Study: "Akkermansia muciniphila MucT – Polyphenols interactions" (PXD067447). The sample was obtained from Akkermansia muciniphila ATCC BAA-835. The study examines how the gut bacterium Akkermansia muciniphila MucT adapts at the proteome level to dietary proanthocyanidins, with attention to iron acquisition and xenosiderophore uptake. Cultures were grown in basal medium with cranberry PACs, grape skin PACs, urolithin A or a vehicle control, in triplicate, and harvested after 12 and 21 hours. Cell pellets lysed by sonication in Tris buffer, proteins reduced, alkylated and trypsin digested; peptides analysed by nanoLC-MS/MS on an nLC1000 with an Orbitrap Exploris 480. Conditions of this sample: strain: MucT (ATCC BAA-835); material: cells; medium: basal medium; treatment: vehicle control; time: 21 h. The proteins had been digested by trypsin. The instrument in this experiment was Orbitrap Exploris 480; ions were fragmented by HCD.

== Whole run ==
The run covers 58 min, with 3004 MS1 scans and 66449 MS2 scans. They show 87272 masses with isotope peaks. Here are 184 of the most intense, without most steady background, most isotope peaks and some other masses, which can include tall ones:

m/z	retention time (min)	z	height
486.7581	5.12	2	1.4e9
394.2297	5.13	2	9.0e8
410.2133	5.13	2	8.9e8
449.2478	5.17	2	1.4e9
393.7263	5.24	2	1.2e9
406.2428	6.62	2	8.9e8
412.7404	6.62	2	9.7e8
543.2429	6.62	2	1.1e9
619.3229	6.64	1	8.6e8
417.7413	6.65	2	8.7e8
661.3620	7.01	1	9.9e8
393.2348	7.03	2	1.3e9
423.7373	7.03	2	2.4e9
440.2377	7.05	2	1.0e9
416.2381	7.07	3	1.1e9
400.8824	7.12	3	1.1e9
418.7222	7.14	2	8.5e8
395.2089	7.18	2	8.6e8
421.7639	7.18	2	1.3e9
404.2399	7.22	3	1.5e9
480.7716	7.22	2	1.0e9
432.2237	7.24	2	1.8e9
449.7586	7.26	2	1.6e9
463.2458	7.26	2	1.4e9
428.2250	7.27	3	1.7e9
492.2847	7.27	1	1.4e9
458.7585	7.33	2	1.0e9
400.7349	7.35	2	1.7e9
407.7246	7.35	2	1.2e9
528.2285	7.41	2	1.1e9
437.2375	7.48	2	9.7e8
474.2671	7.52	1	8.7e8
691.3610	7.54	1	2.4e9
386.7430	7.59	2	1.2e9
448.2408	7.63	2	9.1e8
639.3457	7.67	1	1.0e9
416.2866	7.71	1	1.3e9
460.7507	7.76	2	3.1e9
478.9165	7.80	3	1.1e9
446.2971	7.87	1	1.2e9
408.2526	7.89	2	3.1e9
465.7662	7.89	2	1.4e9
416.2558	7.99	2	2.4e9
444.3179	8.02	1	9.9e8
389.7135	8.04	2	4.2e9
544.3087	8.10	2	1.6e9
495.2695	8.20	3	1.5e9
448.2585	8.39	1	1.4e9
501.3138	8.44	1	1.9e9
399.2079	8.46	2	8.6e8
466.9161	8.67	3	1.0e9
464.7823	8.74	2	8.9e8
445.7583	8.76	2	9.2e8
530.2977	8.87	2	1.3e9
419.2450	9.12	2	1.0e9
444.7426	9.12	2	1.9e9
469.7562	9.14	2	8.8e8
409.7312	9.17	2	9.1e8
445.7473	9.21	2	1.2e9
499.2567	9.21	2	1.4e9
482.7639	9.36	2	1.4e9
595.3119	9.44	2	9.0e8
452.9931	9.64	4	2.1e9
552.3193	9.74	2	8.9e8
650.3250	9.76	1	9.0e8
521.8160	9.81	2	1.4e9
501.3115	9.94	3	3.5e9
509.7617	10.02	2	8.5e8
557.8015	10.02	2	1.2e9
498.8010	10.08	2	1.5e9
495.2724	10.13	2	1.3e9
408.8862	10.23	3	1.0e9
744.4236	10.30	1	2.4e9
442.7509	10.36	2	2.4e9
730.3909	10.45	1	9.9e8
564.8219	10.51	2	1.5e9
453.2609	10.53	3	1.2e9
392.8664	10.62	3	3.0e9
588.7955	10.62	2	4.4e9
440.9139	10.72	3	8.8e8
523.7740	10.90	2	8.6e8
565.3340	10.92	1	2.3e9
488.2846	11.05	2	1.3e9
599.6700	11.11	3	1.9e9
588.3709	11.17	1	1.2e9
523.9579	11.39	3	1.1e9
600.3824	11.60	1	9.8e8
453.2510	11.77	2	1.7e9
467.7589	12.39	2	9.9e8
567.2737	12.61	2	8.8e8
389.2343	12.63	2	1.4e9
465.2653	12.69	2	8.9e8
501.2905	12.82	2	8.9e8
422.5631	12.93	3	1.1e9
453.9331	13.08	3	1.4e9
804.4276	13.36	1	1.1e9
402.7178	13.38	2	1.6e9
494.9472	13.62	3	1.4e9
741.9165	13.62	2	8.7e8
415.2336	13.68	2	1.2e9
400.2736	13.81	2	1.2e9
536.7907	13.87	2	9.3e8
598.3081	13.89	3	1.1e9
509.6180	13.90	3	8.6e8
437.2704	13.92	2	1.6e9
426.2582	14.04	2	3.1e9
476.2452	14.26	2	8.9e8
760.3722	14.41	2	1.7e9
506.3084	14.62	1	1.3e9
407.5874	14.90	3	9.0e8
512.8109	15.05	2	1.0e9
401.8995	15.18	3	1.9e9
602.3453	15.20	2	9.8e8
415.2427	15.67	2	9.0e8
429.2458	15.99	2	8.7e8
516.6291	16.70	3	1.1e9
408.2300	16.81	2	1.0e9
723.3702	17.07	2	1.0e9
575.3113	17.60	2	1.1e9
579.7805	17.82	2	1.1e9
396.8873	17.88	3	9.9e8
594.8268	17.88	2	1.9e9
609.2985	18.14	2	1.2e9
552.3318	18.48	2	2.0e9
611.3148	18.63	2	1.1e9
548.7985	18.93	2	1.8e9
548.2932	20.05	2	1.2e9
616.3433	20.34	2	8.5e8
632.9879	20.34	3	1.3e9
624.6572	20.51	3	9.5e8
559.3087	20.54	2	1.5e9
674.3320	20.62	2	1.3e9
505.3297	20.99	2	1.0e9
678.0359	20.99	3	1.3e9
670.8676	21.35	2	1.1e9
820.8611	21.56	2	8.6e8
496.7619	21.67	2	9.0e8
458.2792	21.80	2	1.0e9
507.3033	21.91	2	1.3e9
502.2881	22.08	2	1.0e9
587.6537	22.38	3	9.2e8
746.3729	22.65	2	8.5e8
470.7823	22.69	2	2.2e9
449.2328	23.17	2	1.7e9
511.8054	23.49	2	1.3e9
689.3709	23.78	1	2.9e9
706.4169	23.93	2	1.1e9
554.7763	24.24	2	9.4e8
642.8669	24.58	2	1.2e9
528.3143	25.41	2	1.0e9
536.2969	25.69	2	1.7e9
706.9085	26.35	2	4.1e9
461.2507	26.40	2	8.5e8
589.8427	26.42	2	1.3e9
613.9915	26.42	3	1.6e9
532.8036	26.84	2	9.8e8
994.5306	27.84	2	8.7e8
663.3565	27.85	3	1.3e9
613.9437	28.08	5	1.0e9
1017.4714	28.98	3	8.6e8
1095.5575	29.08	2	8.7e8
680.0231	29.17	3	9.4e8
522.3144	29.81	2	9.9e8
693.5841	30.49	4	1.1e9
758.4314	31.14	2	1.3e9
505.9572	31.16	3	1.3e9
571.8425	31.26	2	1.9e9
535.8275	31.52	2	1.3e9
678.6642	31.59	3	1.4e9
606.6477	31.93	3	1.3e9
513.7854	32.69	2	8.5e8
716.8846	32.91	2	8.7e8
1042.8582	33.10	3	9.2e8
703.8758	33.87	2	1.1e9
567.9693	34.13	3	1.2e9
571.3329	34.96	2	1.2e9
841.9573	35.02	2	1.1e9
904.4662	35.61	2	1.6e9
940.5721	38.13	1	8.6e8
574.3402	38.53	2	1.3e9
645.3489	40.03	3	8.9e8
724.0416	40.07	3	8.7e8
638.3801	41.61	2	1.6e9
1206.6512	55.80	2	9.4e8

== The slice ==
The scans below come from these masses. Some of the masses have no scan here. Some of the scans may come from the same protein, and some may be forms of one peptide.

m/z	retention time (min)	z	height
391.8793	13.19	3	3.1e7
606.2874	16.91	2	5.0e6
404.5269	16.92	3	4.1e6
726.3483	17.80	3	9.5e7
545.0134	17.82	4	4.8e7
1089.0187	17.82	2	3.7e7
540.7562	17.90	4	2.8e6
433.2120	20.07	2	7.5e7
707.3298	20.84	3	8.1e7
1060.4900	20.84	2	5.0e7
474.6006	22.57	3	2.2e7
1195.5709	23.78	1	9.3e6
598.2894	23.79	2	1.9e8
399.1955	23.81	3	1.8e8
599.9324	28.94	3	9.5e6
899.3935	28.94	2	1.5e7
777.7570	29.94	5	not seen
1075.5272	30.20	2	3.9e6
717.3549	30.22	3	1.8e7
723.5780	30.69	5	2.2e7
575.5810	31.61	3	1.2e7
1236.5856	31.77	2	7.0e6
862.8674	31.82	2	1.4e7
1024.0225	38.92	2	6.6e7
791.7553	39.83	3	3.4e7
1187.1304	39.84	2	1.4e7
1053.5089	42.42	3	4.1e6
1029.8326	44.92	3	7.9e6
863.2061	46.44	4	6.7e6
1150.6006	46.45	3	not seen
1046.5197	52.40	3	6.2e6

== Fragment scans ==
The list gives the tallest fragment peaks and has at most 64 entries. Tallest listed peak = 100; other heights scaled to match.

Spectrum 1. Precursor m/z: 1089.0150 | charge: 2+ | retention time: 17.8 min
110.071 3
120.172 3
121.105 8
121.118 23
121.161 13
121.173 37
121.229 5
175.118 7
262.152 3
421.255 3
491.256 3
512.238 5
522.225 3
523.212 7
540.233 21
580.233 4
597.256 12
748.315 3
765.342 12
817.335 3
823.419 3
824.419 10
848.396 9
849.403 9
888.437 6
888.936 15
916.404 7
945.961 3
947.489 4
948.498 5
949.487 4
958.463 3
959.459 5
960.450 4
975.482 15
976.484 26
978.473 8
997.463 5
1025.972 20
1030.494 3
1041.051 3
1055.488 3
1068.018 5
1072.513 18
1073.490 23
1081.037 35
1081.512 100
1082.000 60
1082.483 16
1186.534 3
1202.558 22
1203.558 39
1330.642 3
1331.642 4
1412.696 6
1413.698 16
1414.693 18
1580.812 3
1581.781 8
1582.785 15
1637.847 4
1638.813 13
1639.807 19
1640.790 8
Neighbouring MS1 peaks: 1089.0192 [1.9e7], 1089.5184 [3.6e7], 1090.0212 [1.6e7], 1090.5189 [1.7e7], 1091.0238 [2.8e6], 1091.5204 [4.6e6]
Candidate sequences:
- KGCNHGPAPIPQEGNWTQSR - fairly high, 90%
Protein: NIF system FeS cluster assembly NifU N-terminal domain-containing protein (Amuc_1902, B2UNK0)
Ion assignments:
ion	m/z
y10	1202.558
b5	540.233
b10	975.482
b6	597.256
b8	765.342
y7 isotope	849.403
y7	848.396
y1	175.118
b5-NH3	523.212
y12	1412.696
a5	512.238
b6-NH3	580.233
a10	947.489
b8-NH3	748.315
y4	491.256
y14	1580.812
y2	262.152
b18^2+	958.463
imm H	110.071
b5-H2O	522.225

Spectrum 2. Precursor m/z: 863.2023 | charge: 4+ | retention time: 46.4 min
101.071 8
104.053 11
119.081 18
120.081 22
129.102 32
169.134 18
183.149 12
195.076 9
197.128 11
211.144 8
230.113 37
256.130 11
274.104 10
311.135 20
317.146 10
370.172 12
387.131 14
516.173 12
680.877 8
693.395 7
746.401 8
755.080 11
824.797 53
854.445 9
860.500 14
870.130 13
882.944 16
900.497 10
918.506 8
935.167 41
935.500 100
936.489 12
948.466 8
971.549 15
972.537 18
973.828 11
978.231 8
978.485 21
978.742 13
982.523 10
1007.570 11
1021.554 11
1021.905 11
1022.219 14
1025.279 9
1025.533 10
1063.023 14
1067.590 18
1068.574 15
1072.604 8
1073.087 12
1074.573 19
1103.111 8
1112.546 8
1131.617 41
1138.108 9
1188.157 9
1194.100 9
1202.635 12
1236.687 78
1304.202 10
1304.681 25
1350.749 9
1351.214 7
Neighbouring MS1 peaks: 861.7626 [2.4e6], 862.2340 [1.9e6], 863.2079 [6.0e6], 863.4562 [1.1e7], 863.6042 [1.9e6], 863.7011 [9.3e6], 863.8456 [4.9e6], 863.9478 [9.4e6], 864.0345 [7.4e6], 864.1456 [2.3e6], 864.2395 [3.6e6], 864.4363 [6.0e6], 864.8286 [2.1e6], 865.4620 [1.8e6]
Candidate sequences:
- TQSAFSEGGLPIGAGLEDLGKGLRSQIGTLYGTR - fairly high, 90%
Protein: NIF system FeS cluster assembly NifU N-terminal domain-containing protein (Amuc_1902, B2UNK0)
Ion assignments:
ion	m/z
y24^2+	1236.687
y24^3+	824.797
y22^2+	1131.617
b2	230.113
imm F	120.081
y20^2+	1067.590
y29^3+	972.537
y16^2+	860.500
b4-H2O	370.172
y30^3+	1021.554
b3	317.146
int SEG	274.104
y18^2+	982.523
y27^3+	900.497
y23^2+	1188.157
y21^2+	1103.111
imm Q	101.071

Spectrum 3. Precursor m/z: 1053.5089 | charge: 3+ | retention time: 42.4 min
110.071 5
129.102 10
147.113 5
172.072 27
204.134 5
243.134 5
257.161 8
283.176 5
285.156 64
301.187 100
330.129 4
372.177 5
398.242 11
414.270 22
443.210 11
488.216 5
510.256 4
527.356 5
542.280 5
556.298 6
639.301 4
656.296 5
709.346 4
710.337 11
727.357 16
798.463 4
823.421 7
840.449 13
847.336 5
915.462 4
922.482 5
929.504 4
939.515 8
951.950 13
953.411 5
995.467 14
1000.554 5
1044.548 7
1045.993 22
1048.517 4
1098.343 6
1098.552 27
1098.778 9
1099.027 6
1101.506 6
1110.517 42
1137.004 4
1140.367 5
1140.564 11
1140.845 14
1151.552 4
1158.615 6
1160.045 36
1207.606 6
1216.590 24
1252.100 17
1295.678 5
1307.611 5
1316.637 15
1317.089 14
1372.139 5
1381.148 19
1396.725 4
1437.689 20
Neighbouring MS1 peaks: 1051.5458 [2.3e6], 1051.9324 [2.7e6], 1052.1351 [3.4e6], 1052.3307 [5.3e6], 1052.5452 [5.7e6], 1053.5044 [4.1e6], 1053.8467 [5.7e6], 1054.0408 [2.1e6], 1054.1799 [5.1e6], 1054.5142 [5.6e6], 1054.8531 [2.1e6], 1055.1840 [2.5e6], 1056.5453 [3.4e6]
Candidate sequences:
- NGIIEEALVETSGC[+71.0371]SGMTHSAAMAAEILPGK - medium, 70%
Protein: NIF system FeS cluster assembly NifU N-terminal domain-containing protein (Amuc_1902, B2UNK0), if the peptide is right
Ion assignments:
ion	m/z
y3	301.187
b3	285.156
y22^2+	1110.517
y23^2+	1160.045
b2	172.072
y24^2+	1216.590
y21^2+	1045.993
y4	414.270
y28^2+	1437.689
y27^2+	1381.148
y25^2+	1252.100
b7	727.357
y26^2+	1316.637
y20^2+	995.467
b8	840.449
y19^2+	951.950
b7-NH3	710.337
b4	398.242
y1-H2O	129.102
a3	257.161
b9	939.515
b8-NH3	823.421
y12	1158.615
y22-H2O^2+	1101.506
int IEE	372.177
y13	1295.678
y10	1000.554
y26-H2O^2+	1307.611
y5	527.356
y1	147.113
y3-H2O	283.176
imm H	110.071
y27-H2O^2+	1372.139
int IE	243.134
y2	204.134
b9-NH3	922.482
int EEA	330.129
y14	1396.725
b6-NH3	639.301
y9	929.504
y8	798.463
b5-NH3	510.256
b7-H2O	709.346

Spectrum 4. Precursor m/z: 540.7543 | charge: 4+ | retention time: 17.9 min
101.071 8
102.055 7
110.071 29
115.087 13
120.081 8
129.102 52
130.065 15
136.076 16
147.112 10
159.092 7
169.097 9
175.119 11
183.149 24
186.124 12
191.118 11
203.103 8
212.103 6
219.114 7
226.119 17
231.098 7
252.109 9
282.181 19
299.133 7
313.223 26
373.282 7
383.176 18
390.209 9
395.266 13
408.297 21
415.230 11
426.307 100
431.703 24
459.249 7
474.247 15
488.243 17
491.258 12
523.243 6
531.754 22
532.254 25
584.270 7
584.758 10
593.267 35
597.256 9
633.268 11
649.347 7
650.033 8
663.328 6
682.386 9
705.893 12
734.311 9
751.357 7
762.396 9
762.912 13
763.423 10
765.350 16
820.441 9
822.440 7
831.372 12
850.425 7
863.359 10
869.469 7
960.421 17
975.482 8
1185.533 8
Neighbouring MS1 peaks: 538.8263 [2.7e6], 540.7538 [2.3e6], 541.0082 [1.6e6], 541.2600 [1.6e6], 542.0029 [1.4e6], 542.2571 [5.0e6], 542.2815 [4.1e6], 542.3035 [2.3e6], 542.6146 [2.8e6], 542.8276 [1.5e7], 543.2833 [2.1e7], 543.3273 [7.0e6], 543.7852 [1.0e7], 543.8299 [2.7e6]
Relative to scan 1, the neutral mass is about 17.03 Da lighter. Shared peaks include scan 1's b6, b8, b10, y1 and y4. Shifted by that mass: that scan's y7 to 831.372, y10 to 1185.533.
Candidate sequences:
- KGCNHGPAPIPQEGN[-17.0265]WTQSR - medium, 70%
Protein: NIF system FeS cluster assembly NifU N-terminal domain-containing protein (Amuc_1902, B2UNK0), if the peptide is right
Ion assignments:
ion	m/z
y10^2+	593.267
imm H	110.071
b9^2+	431.703
int API	282.181
b8^2+	383.176
y8	960.421
b10^2+	488.243
int GPA	226.119
b8	765.350
y4	491.258
b2	186.124
y7	831.372
y1	175.119
y10-NH3^2+	584.758
y3	390.209
b2-NH3	169.097
b6	597.256
y10	1185.533
b10	975.482
imm Q	101.071
b6^2+	299.133
imm W	159.092
imm E	102.055

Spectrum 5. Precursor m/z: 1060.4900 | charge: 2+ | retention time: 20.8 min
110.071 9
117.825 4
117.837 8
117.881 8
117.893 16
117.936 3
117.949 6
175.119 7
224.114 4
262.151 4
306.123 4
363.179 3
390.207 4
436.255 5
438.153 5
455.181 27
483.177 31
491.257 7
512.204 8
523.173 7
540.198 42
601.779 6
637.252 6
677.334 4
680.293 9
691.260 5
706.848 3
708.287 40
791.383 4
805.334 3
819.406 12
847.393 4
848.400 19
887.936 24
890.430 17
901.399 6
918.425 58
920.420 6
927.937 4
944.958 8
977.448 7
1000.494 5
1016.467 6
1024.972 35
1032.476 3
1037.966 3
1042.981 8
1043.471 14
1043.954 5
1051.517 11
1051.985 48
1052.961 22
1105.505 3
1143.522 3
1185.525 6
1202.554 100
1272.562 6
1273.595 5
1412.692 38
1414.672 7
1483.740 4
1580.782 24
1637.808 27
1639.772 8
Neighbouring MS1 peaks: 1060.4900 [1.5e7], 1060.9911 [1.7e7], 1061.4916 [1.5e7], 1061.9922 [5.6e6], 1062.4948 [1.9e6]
Relative to scan 1, the neutral mass is about 57.05 Da lighter. The peaks in common include that scan's y1, y2, y4, y7, y10, y12 and y14. Shifted by that mass: that scan's b5 to 483.177 (b4 here), b6 to 540.198 (b5 here), b8 to 708.287 (b7 here), b10 to 918.425 (b9 here).
Candidate sequences:
- GC[+71.0371]NHGPAPIPQEGNWTQSR - medium, 75%
Protein: NIF system FeS cluster assembly NifU N-terminal domain-containing protein (Amuc_1902, B2UNK0), if the peptide is right
Ion assignments:
ion	m/z
y10	1202.554
b9	918.425
prec-NH3^2+	1051.985
b5	540.198
b7	708.287
y12	1412.692
b4	483.177
a4	455.181
y15	1637.808
y14	1580.782
y16^2+	887.936
y7	848.400
a9	890.430
y15^2+	819.406
imm H	110.071
a7	680.293
y17^2+	944.958
a5	512.204
y4	491.257
y1	175.119
y8	977.448
b5-NH3	523.173
b9-NH3	901.399
y10-NH3	1185.525
b6	637.252
y10^2+	601.779
b7-NH3	691.260
int PIPQ	436.255
y3	390.207
y2	262.151
y5	677.334
y6	791.383
y13	1483.740
b8	805.334
y12^2+	706.848
b11	1143.522
y9	1105.505
int HGPA	363.179

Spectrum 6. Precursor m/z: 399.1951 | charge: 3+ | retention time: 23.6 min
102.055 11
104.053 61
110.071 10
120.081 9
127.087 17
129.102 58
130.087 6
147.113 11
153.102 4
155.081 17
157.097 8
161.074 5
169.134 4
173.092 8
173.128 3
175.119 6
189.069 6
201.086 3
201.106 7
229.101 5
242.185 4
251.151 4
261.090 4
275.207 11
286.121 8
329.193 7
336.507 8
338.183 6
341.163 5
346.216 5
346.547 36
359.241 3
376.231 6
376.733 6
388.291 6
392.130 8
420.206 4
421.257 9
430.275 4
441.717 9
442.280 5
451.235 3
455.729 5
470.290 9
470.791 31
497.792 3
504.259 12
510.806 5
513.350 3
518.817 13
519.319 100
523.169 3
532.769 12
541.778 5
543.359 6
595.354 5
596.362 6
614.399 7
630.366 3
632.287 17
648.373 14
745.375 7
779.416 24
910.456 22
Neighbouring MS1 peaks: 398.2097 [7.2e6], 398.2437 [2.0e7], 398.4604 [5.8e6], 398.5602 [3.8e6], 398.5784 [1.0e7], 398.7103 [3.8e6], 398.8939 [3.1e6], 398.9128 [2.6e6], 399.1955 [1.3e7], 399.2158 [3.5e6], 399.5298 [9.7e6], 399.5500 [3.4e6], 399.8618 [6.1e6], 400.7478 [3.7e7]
Candidate sequences:
- MGPMMEMIKK - high, 99%
Protein: NIF system FeS cluster assembly NifU N-terminal domain-containing protein (Amuc_1902, B2UNK0)
Ion assignments:
ion	m/z
imm M	104.053
y1-H2O	129.102
y6	779.416
y7	910.456
y5	648.373
y8^2+	504.259
y9^2+	532.769
y2	275.207
imm E	102.055
y1	147.113
y8^3+	336.507
int MME	392.130
b3	286.121
y3	388.291
y1-NH3	130.087
b2	189.069
y7^2+	455.729
a2	161.074
y5-H2O	630.366
int MMEM	523.169
Likely also present: AELEHALALAR, charge 3, m/z 398.56; its peaks: y1 175.119, b2 201.086, y3 359.241, y4 430.275, y5 543.359, y6 614.399

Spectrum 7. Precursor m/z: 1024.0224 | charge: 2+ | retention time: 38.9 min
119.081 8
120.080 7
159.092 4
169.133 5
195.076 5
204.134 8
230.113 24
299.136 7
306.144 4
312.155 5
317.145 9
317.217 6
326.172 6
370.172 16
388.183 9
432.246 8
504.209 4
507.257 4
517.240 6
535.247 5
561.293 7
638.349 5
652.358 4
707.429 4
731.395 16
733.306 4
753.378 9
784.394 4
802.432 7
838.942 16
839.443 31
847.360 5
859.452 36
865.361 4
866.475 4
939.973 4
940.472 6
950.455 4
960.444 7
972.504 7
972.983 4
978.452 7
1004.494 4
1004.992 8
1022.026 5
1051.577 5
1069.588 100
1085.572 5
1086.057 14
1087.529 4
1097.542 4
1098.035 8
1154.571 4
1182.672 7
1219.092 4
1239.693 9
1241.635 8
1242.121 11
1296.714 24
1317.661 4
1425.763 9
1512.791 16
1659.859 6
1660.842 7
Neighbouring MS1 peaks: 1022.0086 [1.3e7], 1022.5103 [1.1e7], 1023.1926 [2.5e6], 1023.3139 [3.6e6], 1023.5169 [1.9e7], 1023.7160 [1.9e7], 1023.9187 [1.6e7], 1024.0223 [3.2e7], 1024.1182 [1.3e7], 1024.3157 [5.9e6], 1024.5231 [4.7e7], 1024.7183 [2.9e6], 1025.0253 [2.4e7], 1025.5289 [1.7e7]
Candidate sequences:
- TQSAFSEGGLPIGAGLEDLGK - high, 99%
Protein: NIF system FeS cluster assembly NifU N-terminal domain-containing protein (Amuc_1902, B2UNK0)
Ion assignments:
ion	m/z
y11	1069.588
y9	859.452
y14	1296.714
b2	230.113
b4-H2O	370.172
y7	731.395
y16	1512.791
y13	1239.693
b3	317.145
b4	388.183
y15	1425.763
y2	204.134
y4	432.246
y12	1182.672
b10-H2O	960.444
b10	978.452
b3-H2O	299.136
y5	561.293
y8	802.432
imm F	120.080
y17	1659.859
y3	317.217
b5-H2O	517.240
b9-H2O	847.360
y11-H2O	1051.577
b5	535.247
b9	865.361
a5	507.257
int SAF	306.144
a10	950.455

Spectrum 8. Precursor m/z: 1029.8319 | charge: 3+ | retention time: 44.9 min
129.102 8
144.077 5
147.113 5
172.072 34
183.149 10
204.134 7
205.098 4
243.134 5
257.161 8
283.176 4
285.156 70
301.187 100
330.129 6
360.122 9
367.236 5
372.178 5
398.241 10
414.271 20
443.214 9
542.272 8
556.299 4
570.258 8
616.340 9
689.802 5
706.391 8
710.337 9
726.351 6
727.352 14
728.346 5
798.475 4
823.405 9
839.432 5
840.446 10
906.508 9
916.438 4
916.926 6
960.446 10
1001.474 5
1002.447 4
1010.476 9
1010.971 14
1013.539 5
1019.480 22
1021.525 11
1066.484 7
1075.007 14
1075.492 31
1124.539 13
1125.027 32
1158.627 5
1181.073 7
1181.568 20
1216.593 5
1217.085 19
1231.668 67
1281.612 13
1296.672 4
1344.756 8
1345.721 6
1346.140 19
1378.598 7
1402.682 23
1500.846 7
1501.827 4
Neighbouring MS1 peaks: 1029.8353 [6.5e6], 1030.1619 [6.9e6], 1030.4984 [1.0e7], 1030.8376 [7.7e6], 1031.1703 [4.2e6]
Candidate sequences:
- NGIIEEALVETSGCSGMTHSAAMAAEILPGK - high, 99%
Protein: NIF system FeS cluster assembly NifU N-terminal domain-containing protein (Amuc_1902, B2UNK0)
Ion assignments:
ion	m/z
y3	301.187
b3	285.156
b2	172.072
y4	414.271
y22^2+	1075.007
b7	727.352
y21^2+ isotope	1010.971
y23^2+	1124.539
b8	840.446
b4	398.241
y21^2+	1010.476
int IEEA	443.214
b7-NH3	710.337
b8-NH3	823.405
y1-H2O	129.102
a3	257.161
y2	204.134
y22-NH3^2+	1066.484
y24^2+	1181.073
int EEA	330.129
int IEE	372.178
y25^2+	1216.593
int IE	243.134
y21-H2O^2+	1001.474
y1	147.113
y12	1158.627
a2	144.077
y3-H2O	283.176
y19^2+	916.438
y8	798.475

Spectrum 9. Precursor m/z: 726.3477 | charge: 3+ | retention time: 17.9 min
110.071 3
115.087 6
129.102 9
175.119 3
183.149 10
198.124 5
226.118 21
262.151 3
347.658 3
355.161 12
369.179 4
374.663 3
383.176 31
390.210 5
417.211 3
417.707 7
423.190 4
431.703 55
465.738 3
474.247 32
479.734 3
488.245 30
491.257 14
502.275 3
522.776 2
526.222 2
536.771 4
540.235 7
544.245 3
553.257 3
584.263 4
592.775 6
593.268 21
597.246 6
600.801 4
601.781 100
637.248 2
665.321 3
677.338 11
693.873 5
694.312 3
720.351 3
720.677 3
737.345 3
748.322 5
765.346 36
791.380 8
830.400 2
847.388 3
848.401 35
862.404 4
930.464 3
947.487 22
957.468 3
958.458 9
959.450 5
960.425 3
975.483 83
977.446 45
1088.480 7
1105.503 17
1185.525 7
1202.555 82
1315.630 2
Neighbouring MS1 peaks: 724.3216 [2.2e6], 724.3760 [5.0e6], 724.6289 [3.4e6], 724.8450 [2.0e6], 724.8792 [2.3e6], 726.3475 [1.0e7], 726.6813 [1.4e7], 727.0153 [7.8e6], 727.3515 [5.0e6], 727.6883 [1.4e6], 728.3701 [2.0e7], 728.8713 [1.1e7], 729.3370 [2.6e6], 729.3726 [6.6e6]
Same neutral mass as scan 1, at another charge and at about the same time. The peaks in common include scan 1's b5, b8, b10, y1, y2, y4, y7 and y10.
Candidate sequences:
- KGCNHGPAPIPQEGNWTQSR - high, 99%
Protein: NIF system FeS cluster assembly NifU N-terminal domain-containing protein (Amuc_1902, B2UNK0)
Ion assignments:
ion	m/z
y10^2+	601.781
b10	975.483
y10	1202.555
b9^2+	431.703
y8	977.446
b8	765.346
y7	848.401
b8^2+	383.176
b10^2+	488.245
a10	947.487
int PQ	226.118
y10-NH3^2+	593.268
y9	1105.503
y4	491.257
int PQE	355.161
y5	677.338
y6	791.380
y9-NH3	1088.480
y10-NH3	1185.525
b5	540.235
y10-H2O^2+	592.775
b8-NH3	748.322
y3	390.210
int PQ-CO	198.124
b12^2+	600.801
b9-NH3^2+	423.190
b9	862.404
b11^2+	536.771
y2	262.151
b7^2+	347.658
b13^2+	665.321
y1	175.119
y8-NH3	960.425
y9-H2O^2+	544.245
prec-NH3^3+	720.677
y9^2+	553.257
b10-NH3^2+	479.734
prec-H2O^3+	720.351
b10-H2O	957.468
b7	694.312
b8-NH3^2+	374.663
imm H	110.071
y11	1315.630
int PQEGN	526.222

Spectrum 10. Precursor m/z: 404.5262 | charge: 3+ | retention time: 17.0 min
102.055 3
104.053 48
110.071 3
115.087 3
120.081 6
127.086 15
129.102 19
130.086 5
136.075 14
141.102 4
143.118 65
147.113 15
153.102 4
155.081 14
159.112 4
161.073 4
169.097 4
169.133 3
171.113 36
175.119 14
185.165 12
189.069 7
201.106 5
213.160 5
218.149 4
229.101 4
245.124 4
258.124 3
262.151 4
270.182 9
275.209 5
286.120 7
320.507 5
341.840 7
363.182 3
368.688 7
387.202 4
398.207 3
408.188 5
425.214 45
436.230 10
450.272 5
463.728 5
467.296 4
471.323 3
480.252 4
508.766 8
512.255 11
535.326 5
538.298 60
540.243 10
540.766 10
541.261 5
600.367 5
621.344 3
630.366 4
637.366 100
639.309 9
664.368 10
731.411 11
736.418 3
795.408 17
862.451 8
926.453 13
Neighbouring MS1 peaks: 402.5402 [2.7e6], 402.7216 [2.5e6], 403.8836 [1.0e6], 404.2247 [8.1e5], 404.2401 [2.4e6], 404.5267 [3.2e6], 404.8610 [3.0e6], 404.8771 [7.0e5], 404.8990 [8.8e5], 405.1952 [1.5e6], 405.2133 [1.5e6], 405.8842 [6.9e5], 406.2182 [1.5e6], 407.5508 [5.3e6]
Relative to scan 6, the neutral mass is about 15.99 Da heavier. Recurring here: scan 6's b2, b3, y1 and y2. Moved by the same mass, divided by the ion's charge: scan 6's y5 to 664.368, y6 to 795.408, y7 to 926.453, y7^2+ to 463.728, y8^2+ to 512.255.
Candidate sequences:
- MGPMMEM[+15.9949]IKK - high, 98%
Protein: NIF system FeS cluster assembly NifU N-terminal domain-containing protein (Amuc_1902, B2UNK0)
Ion assignments:
ion	m/z
imm M	104.053
y1-H2O	129.102
y6	795.408
y1	147.113
y7	926.453
y8^2+	512.255
y6-CH4SO	731.411
y9^2+	540.766
y5	664.368
y7-CH4SO	862.451
y9-CH4SO^2+	508.766
y8^3+	341.840
b3	286.120
b2	189.069
y1-NH3	130.086
y7^2+	463.728
y4	535.326
y2	275.209
y5-CH4SO	600.367
y8-CH4SO^2+	480.252
a2	161.073
y6^2+	398.207
a3	258.124
imm E	102.055

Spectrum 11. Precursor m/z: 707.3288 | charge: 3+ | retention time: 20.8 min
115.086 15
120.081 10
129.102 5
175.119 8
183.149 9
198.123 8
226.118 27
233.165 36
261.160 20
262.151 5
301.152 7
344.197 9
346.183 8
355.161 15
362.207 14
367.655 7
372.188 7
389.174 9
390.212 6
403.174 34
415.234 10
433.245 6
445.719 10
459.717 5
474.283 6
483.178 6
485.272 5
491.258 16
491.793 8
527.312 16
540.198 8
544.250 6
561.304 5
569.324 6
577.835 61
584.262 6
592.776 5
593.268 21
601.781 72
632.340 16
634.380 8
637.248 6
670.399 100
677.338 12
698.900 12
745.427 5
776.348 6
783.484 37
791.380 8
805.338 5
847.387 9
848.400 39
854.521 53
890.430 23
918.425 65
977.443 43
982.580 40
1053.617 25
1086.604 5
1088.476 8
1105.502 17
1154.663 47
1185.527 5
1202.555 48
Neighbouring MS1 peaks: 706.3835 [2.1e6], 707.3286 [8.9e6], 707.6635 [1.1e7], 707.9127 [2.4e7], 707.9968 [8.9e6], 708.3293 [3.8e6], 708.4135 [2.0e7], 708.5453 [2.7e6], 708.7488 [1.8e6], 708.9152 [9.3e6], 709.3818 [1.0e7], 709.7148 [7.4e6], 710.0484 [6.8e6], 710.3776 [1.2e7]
Relative to scan 1, this peptide measures about 57.05 Da lighter. Recurring here: scan 1's y1, y2, y4, y7 and y10. Moved by the same mass: scan 1's b5 to 483.178 (b4 here), b6 to 540.198 (b5 here), b10 to 918.425 (b9 here).
Candidate sequences:
- GC[+71.0371]NHGPAPIPQEGNWTQSR - medium, 70%
Protein: NIF system FeS cluster assembly NifU N-terminal domain-containing protein (Amuc_1902, B2UNK0), if the peptide is right
Ion assignments:
ion	m/z
y10^2+	601.781
b9	918.425
y10	1202.555
y8	977.443
y7	848.400
b8^2+	403.174
int GPA	226.118
a9	890.430
y10-NH3^2+	593.268
y9	1105.502
y4	491.258
int PQE	355.161
y5	677.338
b5	540.198
y6	791.380
y1	175.119
y9-NH3	1088.476
y3	390.212
b6	637.248
b4	483.178
y9-H2O^2+	544.250
b8	805.338
y10-NH3	1185.527
b9^2+	459.717
y10-H2O^2+	592.776
y2	262.151

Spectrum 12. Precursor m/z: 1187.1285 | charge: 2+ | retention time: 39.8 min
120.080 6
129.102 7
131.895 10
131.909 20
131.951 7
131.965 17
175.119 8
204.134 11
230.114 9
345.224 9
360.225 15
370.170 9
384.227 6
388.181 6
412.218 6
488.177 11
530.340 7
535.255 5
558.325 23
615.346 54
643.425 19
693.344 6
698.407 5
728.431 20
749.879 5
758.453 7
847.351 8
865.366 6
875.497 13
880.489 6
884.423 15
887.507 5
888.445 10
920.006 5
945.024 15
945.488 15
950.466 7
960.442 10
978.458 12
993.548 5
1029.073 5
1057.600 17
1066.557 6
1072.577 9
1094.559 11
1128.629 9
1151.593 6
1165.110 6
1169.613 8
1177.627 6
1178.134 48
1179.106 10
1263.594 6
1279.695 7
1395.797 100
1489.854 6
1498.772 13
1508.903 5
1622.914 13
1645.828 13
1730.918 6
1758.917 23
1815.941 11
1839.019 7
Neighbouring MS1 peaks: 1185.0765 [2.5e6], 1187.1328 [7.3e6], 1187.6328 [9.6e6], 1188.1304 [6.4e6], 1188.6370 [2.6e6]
Relative to scan 7, this peptide measures about 326.21 Da heavier. Shared peaks include scan 7's b2, b4, b5, b9 and b10. Moved by the same mass: scan 7's y2 to 530.340 (y5 here), y3 to 643.425 (y6 here), y4 to 758.453 (y7 here), y5 to 887.507 (y8 here), y7 to 1057.600 (y10 here).
Candidate sequences:
- TQSAFSEGGLPIGAGLEDLGKGLR - high, 99%
Protein: NIF system FeS cluster assembly NifU N-terminal domain-containing protein (Amuc_1902, B2UNK0)
Ion assignments:
ion	m/z
y14	1395.797
prec-H2O^2+	1178.134
y6	643.425
y10	1057.600
y17	1622.914
b10	978.458
b10-H2O	960.442
y22^2+	1072.577
y3	345.224
b2	230.114
b4-H2O	370.170
y11	1128.629
b9-H2O	847.351
y1	175.119
y7	758.453
y5	530.340
y19	1839.019
b9	865.366
b4	388.181
imm F	120.080
y19^2+	920.006
y14^2+	698.407
y8	887.507
y15	1508.903
y20^2+	993.548
b5	535.255
y21^2+	1029.073

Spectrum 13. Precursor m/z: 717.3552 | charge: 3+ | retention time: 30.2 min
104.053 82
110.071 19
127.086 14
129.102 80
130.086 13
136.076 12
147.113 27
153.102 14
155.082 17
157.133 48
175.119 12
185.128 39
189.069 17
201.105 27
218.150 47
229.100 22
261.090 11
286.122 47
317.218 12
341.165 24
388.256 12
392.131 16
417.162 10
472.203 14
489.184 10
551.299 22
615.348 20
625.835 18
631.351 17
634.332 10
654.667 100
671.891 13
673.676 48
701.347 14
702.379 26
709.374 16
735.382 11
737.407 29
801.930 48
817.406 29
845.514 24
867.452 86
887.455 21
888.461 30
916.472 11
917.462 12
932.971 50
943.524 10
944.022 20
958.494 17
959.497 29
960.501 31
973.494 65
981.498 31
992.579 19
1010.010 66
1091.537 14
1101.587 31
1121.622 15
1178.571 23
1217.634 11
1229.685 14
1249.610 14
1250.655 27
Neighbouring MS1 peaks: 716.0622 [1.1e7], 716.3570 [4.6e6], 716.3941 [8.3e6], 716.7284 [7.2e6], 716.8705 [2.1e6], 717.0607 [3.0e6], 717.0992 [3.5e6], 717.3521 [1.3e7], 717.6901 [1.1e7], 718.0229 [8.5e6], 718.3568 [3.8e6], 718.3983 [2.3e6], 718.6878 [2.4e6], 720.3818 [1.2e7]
Against scan 6, this peptide measures about 954.48 Da heavier. Shared peaks include scan 6's b2, b3 and y1. Shifted by that mass, divided by the ion's charge: that scan's y2 to 1229.685 (y12 here), y7^2+ to 932.971 (y17^2+ here), y8^2+ to 981.498 (y18^2+ here), y8^3+ to 654.667 (y18^3+ here), y9^2+ to 1010.010 (y19^2+ here).
Candidate sequences:
- MGPMMEMIKKGVDANEAVAK - high, 99%
Protein: NIF system FeS cluster assembly NifU N-terminal domain-containing protein (Amuc_1902, B2UNK0)
Ion assignments:
ion	m/z
y18^3+	654.667
y16^2+	867.452
imm M	104.053
y1-H2O	129.102
y19^2+	1010.010
y10	973.494
y17^2+	932.971
y19^3+	673.676
y15^2+	801.930
y2	218.150
b3	286.122
y11	1101.587
y18^2+	981.498
y8	817.406
y14^2+	737.407
int PM-CO	201.105
y1	147.113
y7	702.379
y11^2+	551.299
int PM	229.100
y12^2+	615.348
b2	189.069
int GP	155.082
int MME	392.131
y12	1229.685
int GP-CO	127.086
y1-NH3	130.086
y13^2+	671.891
y4	388.256
y3	317.218
int ME	261.090
y9	916.472
b4	417.162
int PMME	489.184
Likely also present: AIEEFSAIIKDAK, charge 2, m/z 717.90; its peaks: b2 185.128, y8 845.514, y9 992.579, y10 1121.622, b11 1217.634, y11 1250.655

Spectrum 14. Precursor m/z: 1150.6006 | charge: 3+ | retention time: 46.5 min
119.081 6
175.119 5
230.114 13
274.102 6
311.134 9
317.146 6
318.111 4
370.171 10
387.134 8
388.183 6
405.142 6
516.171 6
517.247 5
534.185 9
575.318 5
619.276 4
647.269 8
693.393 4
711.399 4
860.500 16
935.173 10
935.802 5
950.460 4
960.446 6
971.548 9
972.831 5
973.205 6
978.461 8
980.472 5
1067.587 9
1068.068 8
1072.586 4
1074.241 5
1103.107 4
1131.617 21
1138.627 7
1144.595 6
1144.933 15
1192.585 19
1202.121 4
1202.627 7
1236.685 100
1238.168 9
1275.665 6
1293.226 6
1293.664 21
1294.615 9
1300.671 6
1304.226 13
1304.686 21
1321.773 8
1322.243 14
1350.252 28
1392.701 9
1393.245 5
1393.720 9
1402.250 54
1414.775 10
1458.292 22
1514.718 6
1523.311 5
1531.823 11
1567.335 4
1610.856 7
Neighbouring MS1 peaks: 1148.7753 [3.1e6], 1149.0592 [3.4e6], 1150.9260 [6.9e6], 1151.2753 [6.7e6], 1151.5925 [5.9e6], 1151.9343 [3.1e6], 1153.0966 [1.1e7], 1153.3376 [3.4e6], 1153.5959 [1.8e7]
The same neutral mass as scan 2, in a different charge state and at about the same time. Recurring here: scan 2's b2, b3, y16^2+, y20^2+, y21^2+, y22^2+ and y24^2+.
Candidate sequences:
- TQSAFSEGGLPIGAGLEDLGKGLRSQIGTLYGTR - fairly high, 90%
Protein: NIF system FeS cluster assembly NifU N-terminal domain-containing protein (Amuc_1902, B2UNK0)
Ion assignments:
ion	m/z
y24^2+	1236.685
y27^2+	1350.252
y29^2+	1458.292
y22^2+	1131.617
y16^2+	860.500
prec-NH3^3+	1144.933
b2	230.114
y30^2+	1531.823
b4-H2O	370.171
y28^2+	1414.775
y20^2+	1067.587
b10	978.461
y32^2+	1610.856
b3	317.146
y25^2+	1293.226
prec-H2O^3+	1144.595
b4	388.183
b10-H2O	960.446
y1	175.119
b5-H2O	517.247
y30-NH3^2+	1523.311
y32^3+	1074.241
y31^2+	1567.335
a10	950.460
y21^2+	1103.107
y13^2+	711.399
Likely also present: ESGMELPVGFQMMAPHFREDLLLKTGFALGK, charge 3, m/z 1150.59; its peaks: b3 274.102, b4 405.142, b5 534.185, b6 647.269, y7 693.393

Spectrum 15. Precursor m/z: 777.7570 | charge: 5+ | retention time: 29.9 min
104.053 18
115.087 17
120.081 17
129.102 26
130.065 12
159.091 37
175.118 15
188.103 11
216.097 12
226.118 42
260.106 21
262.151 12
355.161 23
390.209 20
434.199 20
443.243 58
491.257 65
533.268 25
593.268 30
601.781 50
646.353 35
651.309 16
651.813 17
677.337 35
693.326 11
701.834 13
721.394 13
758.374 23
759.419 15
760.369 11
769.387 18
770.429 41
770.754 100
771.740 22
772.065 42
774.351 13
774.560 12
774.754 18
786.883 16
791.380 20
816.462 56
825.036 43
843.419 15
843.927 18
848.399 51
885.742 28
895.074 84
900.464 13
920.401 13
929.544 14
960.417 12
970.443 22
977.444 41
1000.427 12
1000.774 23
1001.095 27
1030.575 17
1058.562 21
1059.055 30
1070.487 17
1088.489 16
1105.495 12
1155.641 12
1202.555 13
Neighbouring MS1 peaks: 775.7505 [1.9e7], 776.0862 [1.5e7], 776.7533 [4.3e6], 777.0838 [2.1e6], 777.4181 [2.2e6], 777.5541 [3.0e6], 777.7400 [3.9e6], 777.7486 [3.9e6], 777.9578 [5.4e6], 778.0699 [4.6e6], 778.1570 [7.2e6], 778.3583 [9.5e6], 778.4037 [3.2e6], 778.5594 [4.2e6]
Relative to scan 9, the neutral mass is about 1707.73 Da heavier. Shared peaks include scan 9's y4, y5, y6, y7, y8, y9, y10 and y10^2+.
Candidate sequences:
- MQFTHEIEQMCCVKKGCNHGPAPIPQEGNWTQSR - fairly high, 90%
Protein: NIF system FeS cluster assembly NifU N-terminal domain-containing protein (Amuc_1902, B2UNK0)
Ion assignments:
ion	m/z
b24^3+	895.074
y4	491.257
y7	848.399
y10^2+	601.781
b22^3+	825.036
int GPA	226.118
y8	977.444
imm W	159.091
y5	677.337
y10-NH3^2+	593.268
int PQE	355.161
b2	260.106
y3	390.209
y6	791.380
imm M	104.053
imm F	120.081
y1	175.118
prec-NH3^5+	774.351
y10	1202.555
y8-NH3	960.417
y9	1105.495
y2	262.151

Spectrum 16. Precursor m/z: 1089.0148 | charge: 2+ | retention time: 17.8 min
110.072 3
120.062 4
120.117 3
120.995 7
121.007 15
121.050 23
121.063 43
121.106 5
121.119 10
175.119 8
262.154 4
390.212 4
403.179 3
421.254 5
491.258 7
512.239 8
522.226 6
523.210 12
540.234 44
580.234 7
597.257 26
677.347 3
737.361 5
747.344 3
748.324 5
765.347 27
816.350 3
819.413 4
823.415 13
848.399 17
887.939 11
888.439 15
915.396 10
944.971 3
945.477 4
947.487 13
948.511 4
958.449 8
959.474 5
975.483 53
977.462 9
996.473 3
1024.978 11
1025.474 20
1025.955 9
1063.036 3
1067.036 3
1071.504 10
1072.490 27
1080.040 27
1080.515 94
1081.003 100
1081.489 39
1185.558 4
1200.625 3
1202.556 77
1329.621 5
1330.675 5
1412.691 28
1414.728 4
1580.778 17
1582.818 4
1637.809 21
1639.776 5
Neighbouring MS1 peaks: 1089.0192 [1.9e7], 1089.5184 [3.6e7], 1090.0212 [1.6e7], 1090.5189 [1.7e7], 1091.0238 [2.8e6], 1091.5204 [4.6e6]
Same precursor as scan 1 and at about the same time. Recurring here: scan 1's b10, b18^2+, y1, y2, y4, y7, y10 and y12.
Candidate sequences:
- KGCNHGPAPIPQEGNWTQSR - high, 99%
Protein: NIF system FeS cluster assembly NifU N-terminal domain-containing protein (Amuc_1902, B2UNK0)
Ion assignments:
ion	m/z
prec-NH3^2+	1080.515
y10	1202.556
b10	975.483
b5	540.234
y12	1412.691
b8	765.347
b6	597.257
y15	1637.809
y19^2+ isotope	1025.474
y14	1580.778
y7	848.399
y16^2+ isotope	888.439
a10	947.487
b5-NH3	523.210
y19^2+	1024.978
y16^2+	887.939
y8	977.462
b18^2+	958.449
y1	175.119
a5	512.239
b6-NH3	580.234
y4	491.258
b5-H2O	522.226
b8-NH3	748.324
b13	1329.621
y15^2+	819.413
y2	262.154
y17^2+ isotope	945.477
y3	390.212
y18^2+	996.473
imm H	110.072
y5	677.347
b4	403.179
y17^2+	944.971
b8-H2O	747.344

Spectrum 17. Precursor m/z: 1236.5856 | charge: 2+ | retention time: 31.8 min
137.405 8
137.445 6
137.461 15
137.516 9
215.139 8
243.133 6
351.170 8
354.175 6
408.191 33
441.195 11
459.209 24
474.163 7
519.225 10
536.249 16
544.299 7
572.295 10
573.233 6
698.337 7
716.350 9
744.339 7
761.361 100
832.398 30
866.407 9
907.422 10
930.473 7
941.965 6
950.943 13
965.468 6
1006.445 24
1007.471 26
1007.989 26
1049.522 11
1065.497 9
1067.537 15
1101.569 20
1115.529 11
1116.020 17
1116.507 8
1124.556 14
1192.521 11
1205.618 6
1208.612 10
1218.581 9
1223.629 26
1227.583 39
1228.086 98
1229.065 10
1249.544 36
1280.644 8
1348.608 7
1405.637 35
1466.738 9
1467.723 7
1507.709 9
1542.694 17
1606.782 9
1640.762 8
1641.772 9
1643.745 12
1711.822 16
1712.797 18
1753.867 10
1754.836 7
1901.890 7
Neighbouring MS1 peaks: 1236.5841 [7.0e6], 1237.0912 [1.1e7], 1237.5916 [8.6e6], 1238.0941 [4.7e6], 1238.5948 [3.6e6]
Candidate sequences:
- EITDISGLTHGVGWC[+71.0371]APQQGTCK - fairly high, 90%
Protein: NIF system FeS cluster assembly NifU N-terminal domain-containing protein (Amuc_1902, B2UNK0)
Ion assignments:
ion	m/z
y7	761.361
prec-NH3^2+	1228.086
prec-H2O^2+	1227.583
y11	1249.544
y13	1405.637
y4	408.191
y8	832.398
b12	1223.629
y9	1006.445
b4	459.209
y14	1542.694
b16	1711.822
y5	536.249
b10	1067.537
b11	1124.556
y18^2+	950.943
y15	1643.745
b10-H2O	1049.522
y10	1192.521
y21^2+	1115.529
b4-H2O	441.195
y17^2+	907.422
y5-NH3	519.225
b5	572.295
b14	1466.738
b15 isotope	1641.772
b7	716.350
a2	215.139
b15	1640.762
y3	351.170
b13	1280.644
y7-NH3	744.339
b7-H2O	698.337
a5	544.299
b9	930.473
y12	1348.608
b12-H2O	1205.618
b2	243.133
int PQQ	354.175

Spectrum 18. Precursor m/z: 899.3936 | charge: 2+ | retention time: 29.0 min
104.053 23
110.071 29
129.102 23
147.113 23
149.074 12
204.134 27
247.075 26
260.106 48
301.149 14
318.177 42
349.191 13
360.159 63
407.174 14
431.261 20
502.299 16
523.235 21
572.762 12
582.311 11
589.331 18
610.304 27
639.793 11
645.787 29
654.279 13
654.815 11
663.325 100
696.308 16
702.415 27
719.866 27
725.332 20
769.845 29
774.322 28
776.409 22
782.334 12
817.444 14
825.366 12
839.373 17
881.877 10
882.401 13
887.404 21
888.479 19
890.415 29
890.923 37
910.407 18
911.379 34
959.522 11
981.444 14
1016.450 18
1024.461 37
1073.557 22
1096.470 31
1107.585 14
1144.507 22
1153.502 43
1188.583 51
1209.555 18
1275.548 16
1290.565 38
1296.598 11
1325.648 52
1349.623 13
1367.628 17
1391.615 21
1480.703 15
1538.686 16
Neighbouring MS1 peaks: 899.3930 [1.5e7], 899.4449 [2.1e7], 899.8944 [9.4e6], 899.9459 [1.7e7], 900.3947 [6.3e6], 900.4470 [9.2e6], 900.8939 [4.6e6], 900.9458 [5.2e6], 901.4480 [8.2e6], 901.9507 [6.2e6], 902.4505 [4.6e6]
Candidate sequences:
- MQFTHEIEQMC[+71.0371]CVK - fairly high, 90%
Protein: NIF system FeS cluster assembly NifU N-terminal domain-containing protein (Amuc_1902, B2UNK0)
Ion assignments:
ion	m/z
b2	260.106
y9	1153.502
y10	1290.565
y8	1024.461
y7	911.379
y10^2+	645.787
y12^2+	769.845
imm H	110.071
b6	774.322
y1	147.113
y1-H2O	129.102
imm M	104.053
b9	1144.507
y4	523.235
b7	887.404
y11	1391.615
b8	1016.450
y11^2+	696.308
b10	1275.548
y12	1538.686
b3	407.174
y5	654.279
y3	349.191
y6	782.334
b9^2+	572.762
y13-NH3^2+	825.366

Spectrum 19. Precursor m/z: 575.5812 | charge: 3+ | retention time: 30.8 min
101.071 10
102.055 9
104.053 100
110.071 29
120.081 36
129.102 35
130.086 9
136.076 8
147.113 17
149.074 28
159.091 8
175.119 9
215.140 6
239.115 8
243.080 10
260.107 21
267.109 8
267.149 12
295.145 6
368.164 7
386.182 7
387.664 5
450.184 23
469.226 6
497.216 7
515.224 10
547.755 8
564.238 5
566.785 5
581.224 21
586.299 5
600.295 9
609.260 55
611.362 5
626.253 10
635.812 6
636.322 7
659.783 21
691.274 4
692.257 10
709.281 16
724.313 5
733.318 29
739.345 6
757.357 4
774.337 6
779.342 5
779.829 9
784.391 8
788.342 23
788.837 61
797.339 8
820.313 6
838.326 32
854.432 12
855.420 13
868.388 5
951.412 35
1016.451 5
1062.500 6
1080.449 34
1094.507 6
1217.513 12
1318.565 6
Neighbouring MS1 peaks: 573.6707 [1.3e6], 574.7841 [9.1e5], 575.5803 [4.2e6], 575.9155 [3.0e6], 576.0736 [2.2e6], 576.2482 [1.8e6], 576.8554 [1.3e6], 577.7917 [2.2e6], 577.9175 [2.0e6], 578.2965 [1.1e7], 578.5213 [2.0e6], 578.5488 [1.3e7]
Candidate sequences: unassigned

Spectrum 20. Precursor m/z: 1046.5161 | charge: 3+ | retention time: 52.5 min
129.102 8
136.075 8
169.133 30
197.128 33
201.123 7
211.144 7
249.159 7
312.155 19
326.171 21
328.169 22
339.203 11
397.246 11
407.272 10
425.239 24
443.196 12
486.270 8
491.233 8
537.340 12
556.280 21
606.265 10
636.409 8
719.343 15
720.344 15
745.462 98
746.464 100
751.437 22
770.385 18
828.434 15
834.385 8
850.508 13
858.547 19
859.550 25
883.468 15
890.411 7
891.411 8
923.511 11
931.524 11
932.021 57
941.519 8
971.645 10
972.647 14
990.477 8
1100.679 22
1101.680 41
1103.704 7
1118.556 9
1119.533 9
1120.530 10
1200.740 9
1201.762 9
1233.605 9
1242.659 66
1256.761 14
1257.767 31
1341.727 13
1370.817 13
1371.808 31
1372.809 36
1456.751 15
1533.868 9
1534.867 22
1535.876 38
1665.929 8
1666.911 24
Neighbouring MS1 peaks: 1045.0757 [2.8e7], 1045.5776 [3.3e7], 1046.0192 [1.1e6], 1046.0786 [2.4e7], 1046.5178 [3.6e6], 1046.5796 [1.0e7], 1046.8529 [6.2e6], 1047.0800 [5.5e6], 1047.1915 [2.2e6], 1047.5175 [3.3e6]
Candidate sequences:
- YLEMAEGYITKLALDEDGEIIGYEFVR - low, 60%
Protein: NIF system FeS cluster assembly NifU N-terminal domain-containing protein (Amuc_1902, B2UNK0), if the peptide is right
Ion assignments:
ion	m/z
y6	770.385
y7	883.468
b20-NH3^2+	1119.533
imm Y	136.075
a2	249.159
Likely also present: IDPVMYNGVEIIPLQFLK, charge 2, m/z 1045.08; its peaks: b3 326.171, b4 425.239, b5 556.280, b6 719.343, y6 745.462, y7 858.547, b8 890.411, y9 1100.679, y11 1256.761, y13 1533.868

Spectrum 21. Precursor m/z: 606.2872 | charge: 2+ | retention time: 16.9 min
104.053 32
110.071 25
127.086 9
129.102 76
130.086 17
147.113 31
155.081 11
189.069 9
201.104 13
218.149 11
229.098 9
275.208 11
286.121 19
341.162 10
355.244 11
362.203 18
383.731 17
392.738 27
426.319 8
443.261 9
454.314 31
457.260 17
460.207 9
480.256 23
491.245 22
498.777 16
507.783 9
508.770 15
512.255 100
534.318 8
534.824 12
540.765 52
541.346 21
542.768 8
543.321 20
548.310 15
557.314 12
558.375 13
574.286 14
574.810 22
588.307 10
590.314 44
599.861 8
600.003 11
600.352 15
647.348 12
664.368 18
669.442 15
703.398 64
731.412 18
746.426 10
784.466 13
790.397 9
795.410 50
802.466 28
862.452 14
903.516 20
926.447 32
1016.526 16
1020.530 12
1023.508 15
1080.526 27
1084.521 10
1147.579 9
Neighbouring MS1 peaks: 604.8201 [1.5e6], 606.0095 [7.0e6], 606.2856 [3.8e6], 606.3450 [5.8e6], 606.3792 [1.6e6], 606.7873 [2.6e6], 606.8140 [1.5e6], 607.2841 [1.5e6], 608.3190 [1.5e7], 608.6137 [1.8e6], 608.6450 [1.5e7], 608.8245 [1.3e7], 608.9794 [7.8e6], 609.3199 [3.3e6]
Same neutral mass as scan 10, in a different charge state and at about the same time. Shared peaks include that scan's b3, y1, y2, y5, y6, y7, y8^2+ and y9^2+.
Candidate sequences:
- MGPMMEM[+15.9949]IKK - high, 98%
Protein: NIF system FeS cluster assembly NifU N-terminal domain-containing protein (Amuc_1902, B2UNK0)
Ion assignments:
ion	m/z
y8^2+	512.255
y1-H2O	129.102
y9^2+	540.765
y6	795.410
imm M	104.053
y7	926.447
y1	147.113
y9	1080.526
y8-CH4SO^2+	480.256
b3	286.121
y6-CH4SO	731.412
y5	664.368
y1-NH3	130.086
y9-CH4SO	1016.526
y9-CH4SO^2+	508.770
y8	1023.508
prec-CH4SO^2+	574.286
y7-CH4SO	862.452
y5-NH3	647.348
y2	275.208
b2	189.069
Likely also present: RVVVSKDETVIVEGSAK, charge 3, m/z 606.01; its peaks: y2 218.149, b3 355.244, y4 362.203, b4 454.314, y5 491.245, b5 541.346, y6 590.314, b6 669.442, y7 703.398, b7 784.466, y8 802.466, y9 903.516, y11 1147.579

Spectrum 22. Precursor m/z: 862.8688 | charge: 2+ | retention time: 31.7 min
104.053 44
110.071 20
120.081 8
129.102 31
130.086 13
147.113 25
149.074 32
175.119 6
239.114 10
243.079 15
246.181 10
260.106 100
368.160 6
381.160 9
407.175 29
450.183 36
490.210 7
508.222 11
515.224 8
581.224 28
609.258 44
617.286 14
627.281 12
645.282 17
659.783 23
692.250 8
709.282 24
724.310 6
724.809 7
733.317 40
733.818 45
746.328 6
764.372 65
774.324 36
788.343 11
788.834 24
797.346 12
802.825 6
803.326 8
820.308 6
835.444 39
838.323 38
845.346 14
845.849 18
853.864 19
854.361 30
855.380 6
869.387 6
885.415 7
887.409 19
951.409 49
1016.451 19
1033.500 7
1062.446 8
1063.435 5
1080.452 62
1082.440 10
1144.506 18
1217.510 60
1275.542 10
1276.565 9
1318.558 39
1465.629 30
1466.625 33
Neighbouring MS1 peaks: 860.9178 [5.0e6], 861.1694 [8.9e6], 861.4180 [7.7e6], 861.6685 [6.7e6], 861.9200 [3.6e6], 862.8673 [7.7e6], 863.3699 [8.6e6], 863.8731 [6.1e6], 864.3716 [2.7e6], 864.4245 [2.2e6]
Candidate sequences: unassigned

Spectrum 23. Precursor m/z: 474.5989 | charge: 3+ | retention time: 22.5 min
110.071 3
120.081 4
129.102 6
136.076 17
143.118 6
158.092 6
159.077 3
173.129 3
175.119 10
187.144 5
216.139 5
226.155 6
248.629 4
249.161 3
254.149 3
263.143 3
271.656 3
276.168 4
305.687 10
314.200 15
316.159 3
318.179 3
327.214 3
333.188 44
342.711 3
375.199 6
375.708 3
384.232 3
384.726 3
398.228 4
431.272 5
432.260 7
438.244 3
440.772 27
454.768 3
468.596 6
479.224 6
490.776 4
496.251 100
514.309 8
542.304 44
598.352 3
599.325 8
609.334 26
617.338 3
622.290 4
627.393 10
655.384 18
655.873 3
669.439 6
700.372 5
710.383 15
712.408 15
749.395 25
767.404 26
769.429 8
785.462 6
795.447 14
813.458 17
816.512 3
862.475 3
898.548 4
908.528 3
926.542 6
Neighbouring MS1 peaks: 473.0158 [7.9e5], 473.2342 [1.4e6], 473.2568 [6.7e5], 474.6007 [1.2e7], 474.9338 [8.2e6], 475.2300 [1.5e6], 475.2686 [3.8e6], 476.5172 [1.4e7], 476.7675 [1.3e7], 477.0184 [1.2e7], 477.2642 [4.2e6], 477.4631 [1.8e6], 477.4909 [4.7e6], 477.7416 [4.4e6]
Candidate sequences:
- GLRSQIGTLYGTR - high, 99%
Protein: NIF system FeS cluster assembly NifU N-terminal domain-containing protein (Amuc_1902, B2UNK0)
Ion assignments:
ion	m/z
y4	496.251
b5	542.304
y3	333.188
y7	767.404
y5	609.334
y7-H2O	749.395
b6	655.384
imm Y	136.076
b8	813.458
b7	712.408
y6	710.383
b8-H2O	795.447
a6	627.393
y1	175.119
a5	514.309
y1-NH3	158.092
prec-H2O^3+	468.596
a2	143.118
y7-H2O^2+	375.199
b9	926.542
y4-NH3	479.224
a8	785.462
y4^2+	248.629
b8-H2O^2+	398.228
y2	276.168
a9	898.548
y3-NH3	316.159
b5^2+	271.656
b9-H2O^2+	454.768
int GT	159.077
y11-H2O^2+	617.338
b3	327.214
b9-H2O	908.528
b5-NH3^2+	263.143
y8-H2O	862.475

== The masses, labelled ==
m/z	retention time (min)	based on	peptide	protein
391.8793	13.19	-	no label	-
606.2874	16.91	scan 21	MGPMMEM[+15.9949]IKK	NIF system FeS cluster assembly NifU N-terminal domain-containing protein (B2UNK0)
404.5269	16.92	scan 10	MGPMMEM[+15.9949]IKK	NIF system FeS cluster assembly NifU N-terminal domain-containing protein (B2UNK0)
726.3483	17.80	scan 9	KGCNHGPAPIPQEGNWTQSR	NIF system FeS cluster assembly NifU N-terminal domain-containing protein (B2UNK0)
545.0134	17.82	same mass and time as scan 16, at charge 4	KGCNHGPAPIPQEGNWTQSR	NIF system FeS cluster assembly NifU N-terminal domain-containing protein (B2UNK0)
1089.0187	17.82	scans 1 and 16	KGCNHGPAPIPQEGNWTQSR	NIF system FeS cluster assembly NifU N-terminal domain-containing protein (B2UNK0)
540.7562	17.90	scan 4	KGCNHGPAPIPQEGN[-17.0265]WTQSR (uncertain)	NIF system FeS cluster assembly NifU N-terminal domain-containing protein (B2UNK0), if the peptide is right
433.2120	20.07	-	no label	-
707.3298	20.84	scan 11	GC[+71.0371]NHGPAPIPQEGNWTQSR (uncertain)	NIF system FeS cluster assembly NifU N-terminal domain-containing protein (B2UNK0), if the peptide is right
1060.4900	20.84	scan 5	GC[+71.0371]NHGPAPIPQEGNWTQSR (uncertain)	NIF system FeS cluster assembly NifU N-terminal domain-containing protein (B2UNK0), if the peptide is right
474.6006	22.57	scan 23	GLRSQIGTLYGTR	NIF system FeS cluster assembly NifU N-terminal domain-containing protein (B2UNK0)
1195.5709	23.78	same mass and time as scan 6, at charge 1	MGPMMEMIKK	NIF system FeS cluster assembly NifU N-terminal domain-containing protein (B2UNK0)
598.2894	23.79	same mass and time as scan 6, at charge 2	MGPMMEMIKK	NIF system FeS cluster assembly NifU N-terminal domain-containing protein (B2UNK0)
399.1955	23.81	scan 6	MGPMMEMIKK	NIF system FeS cluster assembly NifU N-terminal domain-containing protein (B2UNK0)
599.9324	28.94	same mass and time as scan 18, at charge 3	MQFTHEIEQMC[+71.0371]CVK	NIF system FeS cluster assembly NifU N-terminal domain-containing protein (B2UNK0)
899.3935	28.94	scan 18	MQFTHEIEQMC[+71.0371]CVK	NIF system FeS cluster assembly NifU N-terminal domain-containing protein (B2UNK0)
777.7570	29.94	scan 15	MQFTHEIEQMCCVKKGCNHGPAPIPQEGNWTQSR	NIF system FeS cluster assembly NifU N-terminal domain-containing protein (B2UNK0)
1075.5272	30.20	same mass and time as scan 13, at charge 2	MGPMMEMIKKGVDANEAVAK	NIF system FeS cluster assembly NifU N-terminal domain-containing protein (B2UNK0)
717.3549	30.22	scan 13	MGPMMEMIKKGVDANEAVAK	NIF system FeS cluster assembly NifU N-terminal domain-containing protein (B2UNK0)
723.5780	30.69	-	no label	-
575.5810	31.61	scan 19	no label	-
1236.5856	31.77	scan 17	EITDISGLTHGVGWC[+71.0371]APQQGTCK	NIF system FeS cluster assembly NifU N-terminal domain-containing protein (B2UNK0)
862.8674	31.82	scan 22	no label	-
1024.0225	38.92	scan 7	TQSAFSEGGLPIGAGLEDLGK	NIF system FeS cluster assembly NifU N-terminal domain-containing protein (B2UNK0)
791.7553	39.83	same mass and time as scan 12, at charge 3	TQSAFSEGGLPIGAGLEDLGKGLR	NIF system FeS cluster assembly NifU N-terminal domain-containing protein (B2UNK0)
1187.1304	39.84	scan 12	TQSAFSEGGLPIGAGLEDLGKGLR	NIF system FeS cluster assembly NifU N-terminal domain-containing protein (B2UNK0)
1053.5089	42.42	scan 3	NGIIEEALVETSGC[+71.0371]SGMTHSAAMAAEILPGK (uncertain)	NIF system FeS cluster assembly NifU N-terminal domain-containing protein (B2UNK0), if the peptide is right
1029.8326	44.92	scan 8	NGIIEEALVETSGCSGMTHSAAMAAEILPGK	NIF system FeS cluster assembly NifU N-terminal domain-containing protein (B2UNK0)
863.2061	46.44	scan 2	TQSAFSEGGLPIGAGLEDLGKGLRSQIGTLYGTR	NIF system FeS cluster assembly NifU N-terminal domain-containing protein (B2UNK0)
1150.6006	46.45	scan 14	TQSAFSEGGLPIGAGLEDLGKGLRSQIGTLYGTR	NIF system FeS cluster assembly NifU N-terminal domain-containing protein (B2UNK0)
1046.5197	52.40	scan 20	YLEMAEGYITKLALDEDGEIIGYEFVR (uncertain)	NIF system FeS cluster assembly NifU N-terminal domain-containing protein (B2UNK0), if the peptide is right

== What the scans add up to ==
- Scans 1, 2, 6, 7, 8, 9, 10, 12, 13, 14, 15, 16, 17, 18, 21 and 23: 11 peptides of NIF system FeS cluster assembly NifU N-terminal domain-containing protein (Amuc_1902, B2UNK0). These scans cover residues 1-57, 64-94, 125-158 and 191-210 of its 230 residues. Scans 3, 4, 5, 11 and 20 may belong here too.